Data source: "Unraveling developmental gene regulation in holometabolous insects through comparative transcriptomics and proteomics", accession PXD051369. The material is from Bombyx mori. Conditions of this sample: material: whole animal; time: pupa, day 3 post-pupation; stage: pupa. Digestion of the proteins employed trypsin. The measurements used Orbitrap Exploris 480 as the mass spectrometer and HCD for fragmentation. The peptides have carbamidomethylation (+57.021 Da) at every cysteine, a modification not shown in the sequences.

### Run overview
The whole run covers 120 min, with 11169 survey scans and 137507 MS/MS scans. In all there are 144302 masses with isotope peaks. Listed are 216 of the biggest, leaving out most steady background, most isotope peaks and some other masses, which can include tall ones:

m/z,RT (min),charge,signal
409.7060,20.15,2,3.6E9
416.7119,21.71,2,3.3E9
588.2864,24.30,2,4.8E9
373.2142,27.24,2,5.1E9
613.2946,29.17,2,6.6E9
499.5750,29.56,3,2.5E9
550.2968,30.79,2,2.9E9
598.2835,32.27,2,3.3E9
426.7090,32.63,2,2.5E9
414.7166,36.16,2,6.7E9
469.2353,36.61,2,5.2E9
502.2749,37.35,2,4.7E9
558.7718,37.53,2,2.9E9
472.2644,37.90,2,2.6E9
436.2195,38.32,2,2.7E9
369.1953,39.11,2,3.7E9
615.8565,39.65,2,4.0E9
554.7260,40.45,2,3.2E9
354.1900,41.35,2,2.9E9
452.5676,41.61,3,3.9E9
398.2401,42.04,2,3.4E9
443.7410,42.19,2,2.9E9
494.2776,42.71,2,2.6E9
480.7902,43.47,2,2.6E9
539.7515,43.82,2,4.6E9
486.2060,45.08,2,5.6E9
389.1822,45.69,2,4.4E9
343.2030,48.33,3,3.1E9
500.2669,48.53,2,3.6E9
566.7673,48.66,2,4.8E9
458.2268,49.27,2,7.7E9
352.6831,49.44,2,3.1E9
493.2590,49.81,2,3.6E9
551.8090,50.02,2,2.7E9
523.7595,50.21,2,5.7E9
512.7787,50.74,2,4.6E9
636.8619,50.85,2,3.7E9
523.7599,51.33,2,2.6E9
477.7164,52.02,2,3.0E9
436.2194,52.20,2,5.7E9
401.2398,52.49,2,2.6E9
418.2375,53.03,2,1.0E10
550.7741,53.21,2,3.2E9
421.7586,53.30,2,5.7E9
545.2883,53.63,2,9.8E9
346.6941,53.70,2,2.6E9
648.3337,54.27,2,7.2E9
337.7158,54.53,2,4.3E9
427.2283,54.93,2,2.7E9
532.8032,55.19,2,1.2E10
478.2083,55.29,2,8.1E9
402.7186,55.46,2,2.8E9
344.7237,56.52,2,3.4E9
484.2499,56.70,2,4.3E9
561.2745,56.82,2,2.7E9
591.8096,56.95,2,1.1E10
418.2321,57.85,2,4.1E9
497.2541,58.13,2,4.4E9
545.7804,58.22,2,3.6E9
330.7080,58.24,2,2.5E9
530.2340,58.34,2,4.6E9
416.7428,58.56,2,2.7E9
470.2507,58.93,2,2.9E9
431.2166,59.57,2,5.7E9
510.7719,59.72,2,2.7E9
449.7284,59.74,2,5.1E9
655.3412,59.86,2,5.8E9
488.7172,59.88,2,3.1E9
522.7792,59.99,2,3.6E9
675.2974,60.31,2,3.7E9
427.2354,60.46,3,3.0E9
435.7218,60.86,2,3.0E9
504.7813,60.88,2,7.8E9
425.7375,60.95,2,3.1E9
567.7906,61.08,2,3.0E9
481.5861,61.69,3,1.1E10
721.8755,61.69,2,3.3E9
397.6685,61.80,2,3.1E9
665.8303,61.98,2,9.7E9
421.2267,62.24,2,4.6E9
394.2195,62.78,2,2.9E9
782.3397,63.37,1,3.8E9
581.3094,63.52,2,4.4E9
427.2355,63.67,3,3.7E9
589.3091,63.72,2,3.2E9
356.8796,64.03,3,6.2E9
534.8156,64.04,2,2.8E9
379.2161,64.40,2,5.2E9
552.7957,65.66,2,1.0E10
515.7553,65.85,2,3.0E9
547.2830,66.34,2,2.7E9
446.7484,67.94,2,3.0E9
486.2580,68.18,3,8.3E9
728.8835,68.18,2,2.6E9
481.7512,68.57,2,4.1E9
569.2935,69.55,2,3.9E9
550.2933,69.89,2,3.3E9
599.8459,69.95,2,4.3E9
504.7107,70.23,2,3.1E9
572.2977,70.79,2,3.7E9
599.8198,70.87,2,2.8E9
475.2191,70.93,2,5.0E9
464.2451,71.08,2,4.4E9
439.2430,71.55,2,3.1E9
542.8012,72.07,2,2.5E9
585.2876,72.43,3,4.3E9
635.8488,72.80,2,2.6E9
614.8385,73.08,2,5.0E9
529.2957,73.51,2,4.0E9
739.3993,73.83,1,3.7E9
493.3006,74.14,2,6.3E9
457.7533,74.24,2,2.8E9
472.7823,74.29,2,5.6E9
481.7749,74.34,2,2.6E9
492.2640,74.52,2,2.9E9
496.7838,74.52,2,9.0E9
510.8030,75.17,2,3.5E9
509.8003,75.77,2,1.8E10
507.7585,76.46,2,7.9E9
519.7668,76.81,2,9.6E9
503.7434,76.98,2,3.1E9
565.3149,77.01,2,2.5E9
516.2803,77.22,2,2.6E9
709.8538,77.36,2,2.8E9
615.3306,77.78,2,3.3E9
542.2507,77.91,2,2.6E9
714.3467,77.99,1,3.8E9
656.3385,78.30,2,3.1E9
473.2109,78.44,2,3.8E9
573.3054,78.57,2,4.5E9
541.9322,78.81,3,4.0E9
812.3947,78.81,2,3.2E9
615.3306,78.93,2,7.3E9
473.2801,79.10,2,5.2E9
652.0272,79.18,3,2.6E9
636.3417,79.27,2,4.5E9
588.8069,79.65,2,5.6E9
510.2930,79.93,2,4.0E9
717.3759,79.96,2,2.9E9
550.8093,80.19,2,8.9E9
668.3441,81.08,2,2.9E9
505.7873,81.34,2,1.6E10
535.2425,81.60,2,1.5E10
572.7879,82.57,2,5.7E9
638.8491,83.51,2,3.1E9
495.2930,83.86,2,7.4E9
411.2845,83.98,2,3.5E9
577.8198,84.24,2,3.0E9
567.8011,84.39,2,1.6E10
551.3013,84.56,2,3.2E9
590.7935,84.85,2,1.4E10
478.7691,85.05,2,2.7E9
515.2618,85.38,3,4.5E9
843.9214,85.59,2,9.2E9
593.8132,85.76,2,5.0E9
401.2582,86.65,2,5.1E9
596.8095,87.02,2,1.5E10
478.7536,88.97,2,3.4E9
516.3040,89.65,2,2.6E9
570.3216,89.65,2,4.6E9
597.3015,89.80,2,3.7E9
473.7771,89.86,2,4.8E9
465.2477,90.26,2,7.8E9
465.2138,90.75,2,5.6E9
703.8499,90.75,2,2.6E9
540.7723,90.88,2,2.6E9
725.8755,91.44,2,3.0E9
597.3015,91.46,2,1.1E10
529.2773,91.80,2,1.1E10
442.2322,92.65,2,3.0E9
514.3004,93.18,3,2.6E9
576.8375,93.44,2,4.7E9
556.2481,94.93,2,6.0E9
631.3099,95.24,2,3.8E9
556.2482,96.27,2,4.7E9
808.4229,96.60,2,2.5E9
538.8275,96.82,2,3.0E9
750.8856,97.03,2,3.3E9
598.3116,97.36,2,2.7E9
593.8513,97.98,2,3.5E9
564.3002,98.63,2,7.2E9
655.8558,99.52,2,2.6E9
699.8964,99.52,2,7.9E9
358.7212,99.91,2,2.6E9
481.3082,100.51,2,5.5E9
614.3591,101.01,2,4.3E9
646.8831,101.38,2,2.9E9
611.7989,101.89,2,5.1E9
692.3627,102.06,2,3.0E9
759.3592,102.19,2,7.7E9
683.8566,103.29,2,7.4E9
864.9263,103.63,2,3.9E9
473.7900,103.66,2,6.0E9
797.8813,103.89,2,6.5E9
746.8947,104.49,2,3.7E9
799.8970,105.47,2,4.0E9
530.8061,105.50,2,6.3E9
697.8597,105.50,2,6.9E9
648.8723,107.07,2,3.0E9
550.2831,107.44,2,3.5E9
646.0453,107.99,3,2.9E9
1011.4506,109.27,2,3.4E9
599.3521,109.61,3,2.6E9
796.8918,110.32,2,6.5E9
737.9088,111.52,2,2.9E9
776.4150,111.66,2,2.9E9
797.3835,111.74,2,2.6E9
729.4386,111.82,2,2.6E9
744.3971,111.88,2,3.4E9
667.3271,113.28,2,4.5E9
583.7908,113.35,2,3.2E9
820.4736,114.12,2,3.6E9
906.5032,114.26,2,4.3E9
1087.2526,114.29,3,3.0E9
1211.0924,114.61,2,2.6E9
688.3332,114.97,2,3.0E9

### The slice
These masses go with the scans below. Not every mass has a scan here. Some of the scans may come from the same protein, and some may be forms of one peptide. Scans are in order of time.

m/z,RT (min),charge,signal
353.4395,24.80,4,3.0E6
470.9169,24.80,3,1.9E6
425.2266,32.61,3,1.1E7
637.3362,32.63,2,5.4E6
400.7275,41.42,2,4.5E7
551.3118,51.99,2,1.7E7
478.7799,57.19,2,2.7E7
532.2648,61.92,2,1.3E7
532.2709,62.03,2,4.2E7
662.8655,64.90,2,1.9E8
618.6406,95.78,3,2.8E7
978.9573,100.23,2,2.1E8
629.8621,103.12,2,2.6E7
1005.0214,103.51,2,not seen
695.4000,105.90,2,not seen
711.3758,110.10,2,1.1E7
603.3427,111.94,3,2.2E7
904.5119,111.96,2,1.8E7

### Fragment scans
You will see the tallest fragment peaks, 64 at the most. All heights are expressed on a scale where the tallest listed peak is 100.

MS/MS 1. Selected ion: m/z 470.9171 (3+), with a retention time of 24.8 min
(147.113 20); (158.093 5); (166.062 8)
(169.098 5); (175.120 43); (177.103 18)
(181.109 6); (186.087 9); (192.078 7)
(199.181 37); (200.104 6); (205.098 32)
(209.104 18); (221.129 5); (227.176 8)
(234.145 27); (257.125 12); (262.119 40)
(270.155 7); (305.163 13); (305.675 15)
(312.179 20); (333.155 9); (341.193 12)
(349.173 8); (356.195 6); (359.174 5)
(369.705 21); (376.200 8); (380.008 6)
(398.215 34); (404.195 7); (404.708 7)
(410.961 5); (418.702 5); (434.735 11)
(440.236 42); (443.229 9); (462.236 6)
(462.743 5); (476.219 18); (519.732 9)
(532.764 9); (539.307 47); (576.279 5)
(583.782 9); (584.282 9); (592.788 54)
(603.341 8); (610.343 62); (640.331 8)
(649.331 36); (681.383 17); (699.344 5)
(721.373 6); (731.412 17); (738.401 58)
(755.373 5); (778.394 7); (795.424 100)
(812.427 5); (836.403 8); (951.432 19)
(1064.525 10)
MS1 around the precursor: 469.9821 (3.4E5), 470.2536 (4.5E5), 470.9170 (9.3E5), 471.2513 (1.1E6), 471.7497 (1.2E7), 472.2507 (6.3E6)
Peak annotations: y1 +K (147.11), y2 +S (234.15), y3 +D (349.17), y7 (755.37), y11++ (592.79), y12++ +L (649.33), b2 +IL (227.18), y11-H2O++ (583.78), y12-H2O++ (640.33), a2 (199.18), y11-H2O++ iso1 (584.28)
Best hit: ILGSERPTAHDSK, 0.99
Source protein: Myosin-IA (A0A8R2QT44)
Likely interfering peptide: FGGAAVQHR (2+, m/z 471.75): y1 (175.12), b2 (205.10), b3 (262.12), y2 (312.18), b4 (333.16), b5 (404.20), y3 (440.24), y4 (539.31), y5 (610.34), y6 (681.38), y7 (738.40), y8 (795.42)

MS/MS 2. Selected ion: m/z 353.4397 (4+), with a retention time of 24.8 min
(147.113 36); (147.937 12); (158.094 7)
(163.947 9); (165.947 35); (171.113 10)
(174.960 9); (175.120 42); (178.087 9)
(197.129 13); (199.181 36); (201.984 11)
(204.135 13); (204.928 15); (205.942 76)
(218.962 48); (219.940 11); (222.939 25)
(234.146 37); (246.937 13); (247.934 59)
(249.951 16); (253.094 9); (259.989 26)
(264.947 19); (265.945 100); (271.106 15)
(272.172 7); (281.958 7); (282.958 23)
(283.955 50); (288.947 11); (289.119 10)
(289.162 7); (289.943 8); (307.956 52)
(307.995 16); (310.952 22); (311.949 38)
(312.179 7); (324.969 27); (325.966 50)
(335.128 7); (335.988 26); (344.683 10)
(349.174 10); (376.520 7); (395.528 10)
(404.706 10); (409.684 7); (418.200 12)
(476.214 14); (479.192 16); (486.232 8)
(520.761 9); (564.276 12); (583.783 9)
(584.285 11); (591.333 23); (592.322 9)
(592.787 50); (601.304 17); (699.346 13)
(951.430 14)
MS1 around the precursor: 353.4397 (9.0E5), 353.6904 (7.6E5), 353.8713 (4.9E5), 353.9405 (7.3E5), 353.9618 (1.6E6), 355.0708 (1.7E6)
Same neutral mass as scan 1, at another charge and at about the same time. The peaks in common include scan 1's y1, y2, y3 and y11++.
Peak annotations: y1 +K (147.11), y2 +S (234.15), y3 +D (349.17), y4 +H (486.23), y9++ (520.76), y10++ +S (564.28), y10+++ (376.52), y11++ +G (592.79), y11+++ (395.53), y11-H2O++ (583.78), a2 (199.18), y11-H2O++ iso1 (584.29)
Best hit: ILGSERPTAHDSK, 0.98
Source protein: Myosin-IA (A0A8R2QT44)

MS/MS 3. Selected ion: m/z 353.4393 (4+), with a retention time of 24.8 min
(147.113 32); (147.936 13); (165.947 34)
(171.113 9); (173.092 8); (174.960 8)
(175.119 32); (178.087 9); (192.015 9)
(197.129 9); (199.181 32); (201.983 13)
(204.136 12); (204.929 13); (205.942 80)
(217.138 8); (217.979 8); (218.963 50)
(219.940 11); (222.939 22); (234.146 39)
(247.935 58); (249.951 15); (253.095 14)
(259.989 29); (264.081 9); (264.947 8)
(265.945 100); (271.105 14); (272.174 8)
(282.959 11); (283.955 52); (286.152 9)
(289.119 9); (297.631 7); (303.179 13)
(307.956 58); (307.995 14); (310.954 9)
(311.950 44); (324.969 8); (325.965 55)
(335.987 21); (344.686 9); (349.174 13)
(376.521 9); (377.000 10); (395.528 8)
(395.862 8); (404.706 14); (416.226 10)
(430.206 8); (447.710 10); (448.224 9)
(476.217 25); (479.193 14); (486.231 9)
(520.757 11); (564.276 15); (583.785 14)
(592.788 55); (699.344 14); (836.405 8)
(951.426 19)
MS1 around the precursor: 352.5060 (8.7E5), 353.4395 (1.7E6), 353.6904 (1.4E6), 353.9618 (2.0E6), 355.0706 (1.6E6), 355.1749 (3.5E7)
Same neutral mass as scan 1, in a different charge state and at about the same time. Recurring here: scan 1's y1, y2, y3 and y11++.
Peak annotations: y1 +K (147.11), y2 +S (234.15), y3 +D (349.17), y4 +H (486.23), y9++ (520.76), y10++ +S (564.28), y10+++ (376.52), y11++ +G (592.79), y11+++ (395.53), y11-H2O++ (583.79), a2 (199.18), y11+++ iso1 (395.86)
Best hit: ILGSERPTAHDSK, 0.98
Source protein: Myosin-IA (A0A8R2QT44)

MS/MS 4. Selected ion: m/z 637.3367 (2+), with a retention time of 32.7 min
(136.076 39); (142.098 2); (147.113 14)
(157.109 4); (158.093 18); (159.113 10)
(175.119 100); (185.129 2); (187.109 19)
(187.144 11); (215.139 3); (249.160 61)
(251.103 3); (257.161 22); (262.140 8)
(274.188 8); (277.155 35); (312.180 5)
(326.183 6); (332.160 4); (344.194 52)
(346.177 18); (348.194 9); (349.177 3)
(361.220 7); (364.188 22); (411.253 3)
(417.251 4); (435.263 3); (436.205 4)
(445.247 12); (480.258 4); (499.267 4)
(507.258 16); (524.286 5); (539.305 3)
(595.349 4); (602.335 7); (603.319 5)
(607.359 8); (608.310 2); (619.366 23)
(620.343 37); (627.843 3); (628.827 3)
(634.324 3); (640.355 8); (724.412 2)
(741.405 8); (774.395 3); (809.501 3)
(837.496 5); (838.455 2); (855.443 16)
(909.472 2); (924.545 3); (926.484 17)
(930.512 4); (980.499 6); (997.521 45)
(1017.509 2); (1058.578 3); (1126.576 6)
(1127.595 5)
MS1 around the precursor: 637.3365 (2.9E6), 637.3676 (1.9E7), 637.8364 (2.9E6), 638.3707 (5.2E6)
Peak annotations: y1 +R (175.12), y2 +H (312.18), y3 +V (411.25), y4 +Q (539.31), y5 +T (640.36), y6 +T (741.41), y7 +N (855.44), y8 +A (926.48), y9 +A (997.52), y9++ (499.27), b2 +YI (277.16), b3 +A (348.19), b6 +ANT (634.32), y1-H2O (157.11), y1-NH3 (158.09), y9-NH3 (980.50), a2 (249.16), prec-NH3++ (628.83), IA internal (185.13), immonium Y (136.08)
Best hit: YIAANTTQVHR, 0.99
Source protein: Myosin-IA (A0A8R2QT44)

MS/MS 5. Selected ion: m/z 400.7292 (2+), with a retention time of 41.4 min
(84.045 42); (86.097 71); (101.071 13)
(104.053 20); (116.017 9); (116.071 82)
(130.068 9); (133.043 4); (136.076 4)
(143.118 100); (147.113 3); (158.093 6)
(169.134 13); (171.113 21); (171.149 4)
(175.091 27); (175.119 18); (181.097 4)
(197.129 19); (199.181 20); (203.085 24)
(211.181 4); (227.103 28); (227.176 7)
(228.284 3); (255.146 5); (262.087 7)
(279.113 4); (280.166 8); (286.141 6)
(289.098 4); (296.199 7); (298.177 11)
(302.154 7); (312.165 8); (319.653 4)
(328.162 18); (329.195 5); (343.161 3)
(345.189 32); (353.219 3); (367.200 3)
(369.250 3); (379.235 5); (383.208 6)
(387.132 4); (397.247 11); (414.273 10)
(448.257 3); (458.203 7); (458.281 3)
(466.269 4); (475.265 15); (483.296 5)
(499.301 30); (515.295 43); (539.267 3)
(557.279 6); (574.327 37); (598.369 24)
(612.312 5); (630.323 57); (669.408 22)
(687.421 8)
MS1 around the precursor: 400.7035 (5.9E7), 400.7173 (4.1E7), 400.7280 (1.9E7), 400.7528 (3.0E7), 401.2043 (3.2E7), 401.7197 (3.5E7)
Peak annotations: y1 +R (175.12), y3 +GP (329.20), y5 +VA (499.30), y6 +V (598.37), y7 +A (669.41), b2 +MA (203.09), b3 +V (302.15), y1-NH3 (158.09), y2-NH3 (255.15), y3-NH3 (312.17), a2 (175.09), immonium M (104.05)
Best hit: MAVVAGPR, 0.90
Source protein: Innexin (692687, Q6SA04)

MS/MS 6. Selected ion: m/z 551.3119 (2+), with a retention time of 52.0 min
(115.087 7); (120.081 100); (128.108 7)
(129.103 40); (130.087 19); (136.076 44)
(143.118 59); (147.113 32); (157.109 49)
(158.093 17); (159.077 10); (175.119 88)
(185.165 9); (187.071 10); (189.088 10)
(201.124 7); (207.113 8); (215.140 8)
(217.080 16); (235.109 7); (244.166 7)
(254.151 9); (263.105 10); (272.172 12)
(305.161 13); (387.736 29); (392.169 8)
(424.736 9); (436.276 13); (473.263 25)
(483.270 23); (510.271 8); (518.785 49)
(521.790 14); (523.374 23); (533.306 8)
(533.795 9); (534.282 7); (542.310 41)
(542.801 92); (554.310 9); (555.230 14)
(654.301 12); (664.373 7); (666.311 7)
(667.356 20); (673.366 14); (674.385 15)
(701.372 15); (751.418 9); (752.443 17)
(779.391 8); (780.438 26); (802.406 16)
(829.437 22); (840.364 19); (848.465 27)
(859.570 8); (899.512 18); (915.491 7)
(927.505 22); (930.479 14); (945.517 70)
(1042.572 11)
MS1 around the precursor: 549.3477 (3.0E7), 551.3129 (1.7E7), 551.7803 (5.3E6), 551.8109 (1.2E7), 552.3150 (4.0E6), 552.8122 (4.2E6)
Peak annotations: y1 +R (175.12), y6 (664.37), y7 +S (751.42), y8 +P (848.47), y8++ (424.74), y9 +P (945.52), y9++ (473.26), b7 (667.36), b8 +L (780.44), b9 +F (927.51), y1-H2O (157.11), y1-NH3 (158.09), y2-NH3 (305.16), a8 (752.44), a9 (899.51), prec-H2O++ (542.31), prec-NH3++ (542.80), SA internal (159.08), SL internal (201.12), immonium F (120.08)
Best hit: RPPSAASLFR, 0.99
Source protein: Myosin-IA (A0A8R2QT44)

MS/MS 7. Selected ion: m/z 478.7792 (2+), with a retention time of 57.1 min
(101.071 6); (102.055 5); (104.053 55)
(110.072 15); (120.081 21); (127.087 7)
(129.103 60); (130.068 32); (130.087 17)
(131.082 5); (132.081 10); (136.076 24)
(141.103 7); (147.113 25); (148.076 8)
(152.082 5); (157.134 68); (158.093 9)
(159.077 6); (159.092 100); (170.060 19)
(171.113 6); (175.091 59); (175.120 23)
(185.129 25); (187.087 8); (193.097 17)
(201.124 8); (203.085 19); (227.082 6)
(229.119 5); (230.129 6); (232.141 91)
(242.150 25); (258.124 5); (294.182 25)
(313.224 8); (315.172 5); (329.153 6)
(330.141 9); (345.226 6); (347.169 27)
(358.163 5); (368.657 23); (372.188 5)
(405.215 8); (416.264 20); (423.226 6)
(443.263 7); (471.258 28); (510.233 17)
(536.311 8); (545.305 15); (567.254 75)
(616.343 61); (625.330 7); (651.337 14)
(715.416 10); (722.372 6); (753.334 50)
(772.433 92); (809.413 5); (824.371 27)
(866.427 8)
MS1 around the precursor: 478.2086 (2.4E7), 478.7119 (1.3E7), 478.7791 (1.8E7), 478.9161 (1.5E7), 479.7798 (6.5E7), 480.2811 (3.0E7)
Peak annotations: y1 +R (175.12), y3 +GL (345.23), y4 +A (416.26), y5 +E (545.31), y6 +A (616.34), y7 +V (715.42), y8 +G (772.43), y9++ +L (443.26), b2 +AL (185.13), b3 +G (242.15), y1-NH3 (158.09), a2 (157.13), immonium E (102.06)
Best hit: ALGVAEAGLR, 0.99
Source protein: Myosin-IA (A0A8R2QT44)

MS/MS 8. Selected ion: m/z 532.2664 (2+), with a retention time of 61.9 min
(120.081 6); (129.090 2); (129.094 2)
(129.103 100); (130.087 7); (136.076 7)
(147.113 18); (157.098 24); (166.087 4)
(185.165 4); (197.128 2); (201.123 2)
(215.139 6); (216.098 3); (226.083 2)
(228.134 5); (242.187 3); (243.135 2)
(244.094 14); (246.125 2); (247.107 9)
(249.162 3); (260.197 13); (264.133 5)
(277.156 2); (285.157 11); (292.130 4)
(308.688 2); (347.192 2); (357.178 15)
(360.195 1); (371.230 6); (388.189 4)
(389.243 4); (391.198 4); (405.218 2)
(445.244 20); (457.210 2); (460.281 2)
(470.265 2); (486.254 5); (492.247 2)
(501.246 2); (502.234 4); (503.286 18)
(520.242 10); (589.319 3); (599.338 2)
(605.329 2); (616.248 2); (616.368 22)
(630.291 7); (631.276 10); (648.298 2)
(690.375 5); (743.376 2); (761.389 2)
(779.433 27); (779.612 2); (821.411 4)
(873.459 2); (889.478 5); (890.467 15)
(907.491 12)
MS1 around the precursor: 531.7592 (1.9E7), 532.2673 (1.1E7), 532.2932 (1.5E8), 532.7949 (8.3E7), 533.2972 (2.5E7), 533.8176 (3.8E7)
Peak annotations: y1 +K (147.11), y3 +AE (347.19), y4 +L (460.28), y5 +E (589.32), y6 +T (690.38), y7 +M (821.41), b2 +EL (243.14), y1-H2O (129.10), y1-NH3 (130.09), b4-H2O (457.21), a2 (215.14)
Best hit: ELMTELAEK, 0.90
Source protein: Innexin (692687, Q6SA04)
Likely interfering peptide: GVQYLNEIK (2+, m/z 532.29): b2 (157.10), y2 (260.20), b3 (285.16), y3 (389.24), y4 (503.29), y5 (616.37), y6 (779.43), y7 (907.49)

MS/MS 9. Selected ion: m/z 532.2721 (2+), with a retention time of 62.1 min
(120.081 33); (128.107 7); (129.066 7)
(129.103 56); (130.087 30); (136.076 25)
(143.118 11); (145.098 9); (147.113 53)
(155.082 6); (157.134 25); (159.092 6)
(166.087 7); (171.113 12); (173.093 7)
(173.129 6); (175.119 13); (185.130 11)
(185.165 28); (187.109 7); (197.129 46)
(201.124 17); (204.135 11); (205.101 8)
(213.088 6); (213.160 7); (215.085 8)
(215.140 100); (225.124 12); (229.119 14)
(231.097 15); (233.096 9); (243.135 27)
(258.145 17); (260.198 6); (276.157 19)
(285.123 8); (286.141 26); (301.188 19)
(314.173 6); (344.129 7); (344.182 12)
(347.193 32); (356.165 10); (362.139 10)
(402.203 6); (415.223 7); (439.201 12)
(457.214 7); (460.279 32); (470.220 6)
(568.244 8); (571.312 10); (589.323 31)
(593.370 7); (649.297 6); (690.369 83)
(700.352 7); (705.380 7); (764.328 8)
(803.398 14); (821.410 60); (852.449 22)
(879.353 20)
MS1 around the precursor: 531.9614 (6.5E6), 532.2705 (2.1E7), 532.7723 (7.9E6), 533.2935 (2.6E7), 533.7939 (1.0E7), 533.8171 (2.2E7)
The same precursor as scan 8 and at about the same time. Shared peaks include that scan's b2, y1, y3, y4, y5, y6 and y7.
Peak annotations: y1 +K (147.11), y2 +E (276.16), y3 +A (347.19), y4 +L (460.28), y5 +E (589.32), y6 +T (690.37), y7 +M (821.41), b2 +EL (243.14), y1-H2O (129.10), y1-NH3 (130.09), y2-H2O (258.15), y5-H2O (571.31), y7-H2O (803.40), y7-H2O++ (402.20), b2-H2O (225.12), b3-H2O (356.17), b4-H2O (457.21), a2 (215.14), LA-CO internal (157.13), LA internal (185.13), MT-CO internal (205.10), TE-H2O internal (213.09), MT-H2O internal (215.09), TE internal (231.10), MT internal (233.10), ELA internal (314.17), MTE-H2O internal (344.13), TEL internal (344.18), MTE internal (362.14), TELA internal (415.22)
Best hit: ELMTELAEK, 0.99
Source protein: Innexin (692687, Q6SA04)

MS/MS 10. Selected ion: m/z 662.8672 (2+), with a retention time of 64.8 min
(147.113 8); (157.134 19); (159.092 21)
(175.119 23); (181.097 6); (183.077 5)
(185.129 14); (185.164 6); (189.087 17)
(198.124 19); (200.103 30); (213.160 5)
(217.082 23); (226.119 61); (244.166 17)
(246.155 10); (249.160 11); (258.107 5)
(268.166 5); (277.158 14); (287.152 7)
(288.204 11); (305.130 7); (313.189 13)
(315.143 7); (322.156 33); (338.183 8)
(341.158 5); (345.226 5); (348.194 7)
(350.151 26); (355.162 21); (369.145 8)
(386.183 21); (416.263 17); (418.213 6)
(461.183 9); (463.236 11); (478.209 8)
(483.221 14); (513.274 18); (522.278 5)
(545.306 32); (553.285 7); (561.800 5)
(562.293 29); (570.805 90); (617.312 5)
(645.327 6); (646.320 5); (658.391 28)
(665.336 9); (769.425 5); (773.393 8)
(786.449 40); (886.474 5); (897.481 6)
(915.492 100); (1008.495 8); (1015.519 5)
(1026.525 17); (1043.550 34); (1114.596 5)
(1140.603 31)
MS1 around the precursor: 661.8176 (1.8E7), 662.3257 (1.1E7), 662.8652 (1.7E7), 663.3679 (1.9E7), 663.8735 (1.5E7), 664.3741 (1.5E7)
Peak annotations: y1 +R (175.12), y2 +A (246.16), y3 +V (345.23), y4 +A (416.26), y5 +E (545.31), y6 +I (658.39), y7 +Q (786.45), y8 +E (915.49), y9 +Q (1043.55), y9++ (522.28), y10 +P (1140.60), y10++ (570.81), b2 +LA (185.13), y7-NH3 (769.43), y8-H2O (897.48), y9-NH3 (1026.53), y9-H2O++ (513.27), y10-H2O++ (561.80), y10-NH3++ (562.29), a2 (157.13), PQ-CO internal (198.12), PQ internal (226.12), QE internal (258.11), PQE internal (355.16), PQEQ internal (483.22)
Best hit: LAPQEQIEAVAR, 0.99
Source protein: Innexin (692687, Q6SA04)

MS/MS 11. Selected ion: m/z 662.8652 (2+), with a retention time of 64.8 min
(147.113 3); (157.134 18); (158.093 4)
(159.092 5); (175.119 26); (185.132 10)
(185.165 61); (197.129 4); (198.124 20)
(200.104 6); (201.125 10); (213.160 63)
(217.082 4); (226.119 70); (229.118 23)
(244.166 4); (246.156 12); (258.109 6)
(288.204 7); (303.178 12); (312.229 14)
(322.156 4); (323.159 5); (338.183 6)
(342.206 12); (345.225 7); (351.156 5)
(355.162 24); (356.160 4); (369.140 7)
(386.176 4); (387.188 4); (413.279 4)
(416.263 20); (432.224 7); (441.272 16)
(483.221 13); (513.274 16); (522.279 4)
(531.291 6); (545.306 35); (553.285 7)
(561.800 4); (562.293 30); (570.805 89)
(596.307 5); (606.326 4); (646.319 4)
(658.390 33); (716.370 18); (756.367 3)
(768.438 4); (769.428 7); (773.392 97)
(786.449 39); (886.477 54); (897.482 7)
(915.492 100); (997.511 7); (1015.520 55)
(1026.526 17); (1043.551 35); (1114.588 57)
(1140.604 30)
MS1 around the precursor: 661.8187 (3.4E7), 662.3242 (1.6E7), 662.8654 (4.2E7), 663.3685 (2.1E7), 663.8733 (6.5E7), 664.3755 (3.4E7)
Same precursor as scan 10 and at about the same time. Shared peaks include that scan's y5, y6, y7, y8, y9, y9++, y10 and y10++.
Peak annotations: y1 +R (175.12), y2 +A (246.16), y3 +V (345.23), y4 +A (416.26), y5 +E (545.31), y6 +I (658.39), y7 +Q (786.45), y8 +E (915.49), y9 +Q (1043.55), y9++ (522.28), y10 +P (1140.60), y10++ (570.81), y11++ +A (606.33), y1-NH3 (158.09), y7-H2O (768.44), y7-NH3 (769.43), y8-H2O (897.48), y9-NH3 (1026.53), y9-H2O++ (513.27), y10-H2O++ (561.80), y10-NH3++ (562.29), a2 (157.13), PQ-CO internal (198.12), PQ internal (226.12), QE internal (258.11), PQE internal (355.16), PQEQ internal (483.22), PQEQI internal (596.31)
Best hit: LAPQEQIEAVAR, 0.99
Source protein: Innexin (692687, Q6SA04)

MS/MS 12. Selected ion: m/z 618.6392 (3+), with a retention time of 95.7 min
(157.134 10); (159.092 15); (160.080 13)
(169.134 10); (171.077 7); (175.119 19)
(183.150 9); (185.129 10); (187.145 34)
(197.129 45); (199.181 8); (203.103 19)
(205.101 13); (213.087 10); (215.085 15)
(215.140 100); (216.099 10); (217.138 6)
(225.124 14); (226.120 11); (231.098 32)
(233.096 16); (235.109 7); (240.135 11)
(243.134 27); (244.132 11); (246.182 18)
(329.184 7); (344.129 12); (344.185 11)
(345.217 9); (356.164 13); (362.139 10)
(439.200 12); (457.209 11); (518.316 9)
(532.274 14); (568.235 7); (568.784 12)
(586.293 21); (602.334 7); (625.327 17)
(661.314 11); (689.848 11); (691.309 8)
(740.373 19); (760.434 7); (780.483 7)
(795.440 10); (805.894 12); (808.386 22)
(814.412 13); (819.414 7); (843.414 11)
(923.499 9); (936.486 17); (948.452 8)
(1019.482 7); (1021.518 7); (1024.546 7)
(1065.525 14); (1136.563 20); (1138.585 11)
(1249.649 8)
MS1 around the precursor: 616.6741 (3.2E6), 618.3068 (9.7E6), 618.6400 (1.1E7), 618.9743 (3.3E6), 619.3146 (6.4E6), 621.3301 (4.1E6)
Peak annotations: y2 +KV (246.18), y5 +GND (532.27), y6 +E (661.31), y7 +F (808.39), y8 +K (936.49), y9 +E (1065.53), y10 +A (1136.56), y10++ (568.78), y11 +L (1249.65), y11++ (625.33), y12++ +E (689.85), y13++ +T (740.37), y14++ +M (805.89), b2 +EL (243.13), y3-NH3 (344.19), b2-H2O (225.12), b3-H2O (356.16), b4-H2O (457.21), a2 (215.14), LA-CO internal (157.13), LA internal (185.13), TE-CO internal (203.10), MT-CO internal (205.10), TE-H2O internal (213.09), MT-H2O internal (215.09), TE internal (231.10), MT internal (233.10), DK internal (244.13), AEK internal (329.18), MTE-H2O internal (344.13), MTE internal (362.14)
Best hit: ELMTELAEKFEGNDKV as its M+1 isotope, 0.99
Source protein: Innexin (692687, Q6SA04)

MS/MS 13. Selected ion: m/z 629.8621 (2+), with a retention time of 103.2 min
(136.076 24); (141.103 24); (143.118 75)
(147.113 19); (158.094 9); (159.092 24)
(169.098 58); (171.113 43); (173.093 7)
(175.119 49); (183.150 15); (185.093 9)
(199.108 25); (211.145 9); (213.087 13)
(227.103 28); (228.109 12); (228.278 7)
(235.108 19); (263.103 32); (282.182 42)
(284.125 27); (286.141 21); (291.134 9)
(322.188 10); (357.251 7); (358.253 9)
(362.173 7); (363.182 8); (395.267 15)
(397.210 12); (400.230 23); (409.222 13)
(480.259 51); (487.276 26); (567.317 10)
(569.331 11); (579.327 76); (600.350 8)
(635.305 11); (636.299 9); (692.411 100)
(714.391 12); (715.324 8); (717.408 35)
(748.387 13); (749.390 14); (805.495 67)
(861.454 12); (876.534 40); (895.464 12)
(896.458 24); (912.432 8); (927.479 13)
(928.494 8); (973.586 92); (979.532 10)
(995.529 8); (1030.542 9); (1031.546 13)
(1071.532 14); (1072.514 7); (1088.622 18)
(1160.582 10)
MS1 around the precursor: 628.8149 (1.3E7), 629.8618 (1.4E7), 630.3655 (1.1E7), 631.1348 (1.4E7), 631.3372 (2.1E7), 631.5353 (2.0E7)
Peak annotations: y1 +R (175.12), y3 +AY (409.22), y4 +A (480.26), y5 +V (579.33), y6 +L (692.41), y7 +L (805.50), y8 +A (876.53), y9 +P (973.59), y10 +D (1088.62), b2 +GL (171.11), b3 +D (286.14), b6 +PAL (567.32), y1-NH3 (158.09), a2 (143.12), PA-CO internal (141.10), PA internal (169.10), DP-CO internal (185.09), DP internal (213.09), AY internal (235.11), PAL internal (282.18), DPA internal (284.13), PALL internal (395.27), LDPA internal (397.21), immonium Y (136.08)
Best hit: GLDPALLVAAYR, 0.99
Source protein: Myosin-IA (A0A8R2QT44)

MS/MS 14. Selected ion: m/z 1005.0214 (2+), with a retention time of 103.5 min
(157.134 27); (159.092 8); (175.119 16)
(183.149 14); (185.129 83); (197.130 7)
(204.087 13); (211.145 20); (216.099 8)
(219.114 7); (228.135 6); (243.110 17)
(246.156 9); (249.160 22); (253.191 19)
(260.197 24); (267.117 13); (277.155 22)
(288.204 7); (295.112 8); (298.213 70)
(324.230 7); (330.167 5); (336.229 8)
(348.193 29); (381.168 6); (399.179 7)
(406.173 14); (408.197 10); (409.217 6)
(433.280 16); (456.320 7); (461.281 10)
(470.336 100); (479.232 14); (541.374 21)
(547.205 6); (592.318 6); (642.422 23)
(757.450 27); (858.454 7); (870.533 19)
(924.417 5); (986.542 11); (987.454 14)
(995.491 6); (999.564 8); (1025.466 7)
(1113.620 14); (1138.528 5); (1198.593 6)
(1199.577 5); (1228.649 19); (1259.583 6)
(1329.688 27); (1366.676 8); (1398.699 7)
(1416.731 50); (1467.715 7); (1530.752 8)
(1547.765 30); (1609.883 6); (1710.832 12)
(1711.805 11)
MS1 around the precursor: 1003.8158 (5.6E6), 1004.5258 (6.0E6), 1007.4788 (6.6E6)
Peak annotations: y2 +LK (260.20), y4 +PV (456.32), y8 (858.45), y14 (1609.88), b3 +NFH (399.18), b7 (924.42), b3-H2O (381.17)
Best hit: NFHSFYQLLSSNNPVLK as its M+1 isotope, 0.50; PFAYLPFGVGPRNCIGSR as its M+1 isotope, 0.10
Different peptides fit this precursor.
Source protein: Myosin-IA (A0A8R2QT44), if the peptide is right

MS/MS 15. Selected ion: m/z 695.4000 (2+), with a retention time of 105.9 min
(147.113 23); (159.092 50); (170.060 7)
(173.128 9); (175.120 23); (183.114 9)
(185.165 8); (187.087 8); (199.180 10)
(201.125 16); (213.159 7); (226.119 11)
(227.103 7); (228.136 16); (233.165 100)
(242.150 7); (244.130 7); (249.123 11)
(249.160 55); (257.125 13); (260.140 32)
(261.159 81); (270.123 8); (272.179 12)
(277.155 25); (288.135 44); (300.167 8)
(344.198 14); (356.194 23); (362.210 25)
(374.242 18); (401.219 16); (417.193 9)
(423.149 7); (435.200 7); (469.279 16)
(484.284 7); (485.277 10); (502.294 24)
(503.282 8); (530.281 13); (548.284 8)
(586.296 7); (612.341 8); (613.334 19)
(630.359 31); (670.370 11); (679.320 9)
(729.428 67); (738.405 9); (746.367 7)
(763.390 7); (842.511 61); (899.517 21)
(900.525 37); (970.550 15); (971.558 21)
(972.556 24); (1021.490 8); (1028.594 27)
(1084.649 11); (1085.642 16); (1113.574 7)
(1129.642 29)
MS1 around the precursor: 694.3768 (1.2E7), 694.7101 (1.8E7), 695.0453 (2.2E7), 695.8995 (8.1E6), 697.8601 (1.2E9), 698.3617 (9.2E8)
Peak annotations: y1 +K (147.11), y3 +IN (374.24), y4 +Q (502.29), y5 +Q (630.36), y6 +V (729.43), y7 +I (842.51), y8 +W (1028.59), b2 +LF (261.16), b3 +T (362.21), b4 +W (548.28), b9 (1129.64), y2-NH3 (244.13), y4-NH3 (485.28), y5-NH3 (613.33), b3-H2O (344.20), b4-H2O (530.28), a2 (233.17), IV-CO internal (185.17), IV internal (213.16), VQ internal (228.14), QI internal (242.15), FT internal (249.12), QQ internal (257.13), TW-CO internal (260.14), TW-H2O internal (270.12), TW internal (288.14), VQQ internal (356.19), TWI internal (401.22), IVQQ internal (469.28), immonium W (159.09)
Best hit: LFTWIVQQINK, 0.99
Source protein: Myosin-IA (A0A8R2QT44)

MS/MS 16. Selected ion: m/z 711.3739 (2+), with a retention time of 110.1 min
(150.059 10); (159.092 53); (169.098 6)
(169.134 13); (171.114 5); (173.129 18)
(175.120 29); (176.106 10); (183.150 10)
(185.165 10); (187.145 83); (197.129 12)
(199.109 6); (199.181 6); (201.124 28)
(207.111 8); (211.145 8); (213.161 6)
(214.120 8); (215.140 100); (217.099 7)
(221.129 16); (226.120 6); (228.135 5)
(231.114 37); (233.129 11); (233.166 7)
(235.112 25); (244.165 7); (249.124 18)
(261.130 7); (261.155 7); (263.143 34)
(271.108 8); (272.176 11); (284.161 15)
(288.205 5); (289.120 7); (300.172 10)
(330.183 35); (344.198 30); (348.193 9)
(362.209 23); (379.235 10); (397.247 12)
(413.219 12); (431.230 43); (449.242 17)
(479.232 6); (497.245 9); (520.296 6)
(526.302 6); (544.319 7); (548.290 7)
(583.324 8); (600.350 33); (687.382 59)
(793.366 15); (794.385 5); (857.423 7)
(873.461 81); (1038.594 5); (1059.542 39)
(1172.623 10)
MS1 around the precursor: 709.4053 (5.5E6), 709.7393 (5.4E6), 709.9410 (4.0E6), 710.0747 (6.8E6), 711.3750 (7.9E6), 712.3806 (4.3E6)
Peak annotations: no ion series assigned
Best hit: unknown

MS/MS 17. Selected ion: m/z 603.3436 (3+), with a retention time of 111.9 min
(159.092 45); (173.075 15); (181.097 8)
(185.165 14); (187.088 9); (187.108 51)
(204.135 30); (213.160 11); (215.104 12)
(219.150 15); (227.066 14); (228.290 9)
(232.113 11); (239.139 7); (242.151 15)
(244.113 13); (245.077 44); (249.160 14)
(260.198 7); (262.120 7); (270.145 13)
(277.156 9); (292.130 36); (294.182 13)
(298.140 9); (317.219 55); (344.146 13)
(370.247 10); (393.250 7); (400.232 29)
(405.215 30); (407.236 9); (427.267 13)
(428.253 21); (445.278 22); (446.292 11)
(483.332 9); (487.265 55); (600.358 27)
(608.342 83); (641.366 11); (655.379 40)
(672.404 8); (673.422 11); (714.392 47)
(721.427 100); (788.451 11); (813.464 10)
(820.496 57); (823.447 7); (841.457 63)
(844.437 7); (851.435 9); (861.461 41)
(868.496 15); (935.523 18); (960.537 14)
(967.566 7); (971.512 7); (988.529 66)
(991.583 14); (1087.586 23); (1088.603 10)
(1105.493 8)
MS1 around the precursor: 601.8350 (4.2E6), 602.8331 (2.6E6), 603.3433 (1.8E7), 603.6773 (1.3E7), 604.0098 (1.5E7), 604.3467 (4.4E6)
Peak annotations: y2 +GK (204.14), y3 +L (317.22), y4 +Q (445.28), y5 +Y (608.34), y6 +L (721.43), y7 +V (820.50), y8 +F (967.57), b3 +KLQ (370.25), b4 +I (483.33), b6 +GD (655.38), b7 +W (841.46), b8 +F (988.53), y2-NH3 (187.11), y4-H2O (427.27), y4-NH3 (428.25), b7-H2O (823.45), a7 (813.46), a8 (960.54), VL-CO internal (185.17), VL internal (213.16), LQ internal (242.15), LY-CO internal (249.16), LY internal (277.16), YQ internal (292.13), LYQ internal (405.22), immonium W (159.09)
Best hit: KLQIGDWFVLYQLGK, 0.99
Source protein: Innexin (692687, Q6SA04)

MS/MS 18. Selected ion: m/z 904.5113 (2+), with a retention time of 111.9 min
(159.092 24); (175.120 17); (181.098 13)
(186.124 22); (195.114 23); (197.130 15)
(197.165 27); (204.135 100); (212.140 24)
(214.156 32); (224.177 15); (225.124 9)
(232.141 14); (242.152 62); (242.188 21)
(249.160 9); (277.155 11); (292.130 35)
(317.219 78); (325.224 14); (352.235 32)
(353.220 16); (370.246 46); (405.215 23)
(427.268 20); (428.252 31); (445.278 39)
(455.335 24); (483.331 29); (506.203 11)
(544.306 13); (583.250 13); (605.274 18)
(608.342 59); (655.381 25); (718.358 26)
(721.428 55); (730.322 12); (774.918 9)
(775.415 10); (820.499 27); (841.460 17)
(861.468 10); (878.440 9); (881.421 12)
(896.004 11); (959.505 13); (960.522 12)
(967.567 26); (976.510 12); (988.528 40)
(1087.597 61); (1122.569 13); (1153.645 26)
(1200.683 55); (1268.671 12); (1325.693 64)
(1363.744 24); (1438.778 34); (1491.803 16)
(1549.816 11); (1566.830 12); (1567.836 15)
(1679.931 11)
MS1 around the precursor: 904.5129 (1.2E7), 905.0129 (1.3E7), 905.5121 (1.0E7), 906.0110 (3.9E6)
The same neutral mass as scan 17, in a different charge state and at about the same time. Shared peaks include that scan's b8, y2, y3, y4, y5, y6, y7 and y8.
Peak annotations: y2 +GK (204.14), y3 +L (317.22), y4 +Q (445.28), y5 +Y (608.34), y6 +L (721.43), y7 +V (820.50), y8 +F (967.57), y9 +W (1153.65), y10 +D (1268.67), y11 +G (1325.69), y12 +I (1438.78), y13 +Q (1566.83), y14 +L (1679.93), b2 +KL (242.19), b3 +Q (370.25), b4 +I (483.33), b6 +GD (655.38), b7 +W (841.46), b8 +F (988.53), b9 +V (1087.60), b9++ (544.31), b10 +L (1200.68), b11 +Y (1363.74), b12 +Q (1491.80), y2-H2O (186.12), y4-H2O (427.27), y4-NH3 (428.25), y13-NH3 (1549.82), y13-H2O++ (774.92), y13-NH3++ (775.42), b2-H2O (224.18), b3-H2O (352.24), b3-NH3 (353.22), a4 (455.34), prec-NH3++ (896.00), LQ-CO internal (214.16), LQ internal (242.15), LY-CO internal (249.16), LY internal (277.16), YQ internal (292.13), LYQ internal (405.22), GDWF internal (506.20), immonium W (159.09), y13 iso1 (1567.84)
Best hit: KLQIGDWFVLYQLGK, 0.99
Source protein: Innexin (692687, Q6SA04)

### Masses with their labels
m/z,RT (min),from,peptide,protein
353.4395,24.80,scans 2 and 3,ILGSERPTAHDSK,Myosin-IA (A0A8R2QT44)
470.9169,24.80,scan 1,ILGSERPTAHDSK,Myosin-IA (A0A8R2QT44)
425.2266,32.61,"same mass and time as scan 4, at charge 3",YIAANTTQVHR,Myosin-IA (A0A8R2QT44)
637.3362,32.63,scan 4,YIAANTTQVHR,Myosin-IA (A0A8R2QT44)
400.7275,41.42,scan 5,MAVVAGPR,Innexin (Q6SA04)
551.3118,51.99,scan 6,RPPSAASLFR,Myosin-IA (A0A8R2QT44)
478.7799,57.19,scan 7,ALGVAEAGLR,Myosin-IA (A0A8R2QT44)
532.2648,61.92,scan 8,ELMTELAEK,Innexin (Q6SA04)
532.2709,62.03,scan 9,ELMTELAEK,Innexin (Q6SA04)
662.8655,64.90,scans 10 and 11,LAPQEQIEAVAR,Innexin (Q6SA04)
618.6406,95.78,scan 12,ELMTELAEKFEGNDKV as its M+1 isotope,Innexin (Q6SA04)
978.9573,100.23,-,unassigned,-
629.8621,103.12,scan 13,GLDPALLVAAYR,Myosin-IA (A0A8R2QT44)
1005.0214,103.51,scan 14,NFHSFYQLLSSNNPVLK as its M+1 isotope (only a guess),"Myosin-IA (A0A8R2QT44), if the peptide is right"
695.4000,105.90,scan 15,LFTWIVQQINK,Myosin-IA (A0A8R2QT44)
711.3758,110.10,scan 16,unassigned,-
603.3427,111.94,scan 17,KLQIGDWFVLYQLGK,Innexin (Q6SA04)
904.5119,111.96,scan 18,KLQIGDWFVLYQLGK,Innexin (Q6SA04)

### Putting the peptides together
- Scans 1, 2, 3, 4, 6, 7, 13 and 15: 6 peptides of Myosin-IA (A0A8R2QT44). These scans cover residues 116-126, 226-238, 298-307, 346-356, 551-560 and 753-764 of its 991 residues. Scan 14 may belong here too.
- Scans 5, 8, 9, 10, 11, 12, 17 and 18: 5 peptides of Innexin (692687, Q6SA04). These scans cover residues 290-297, 309-335 and 344-359 of its 359 residues.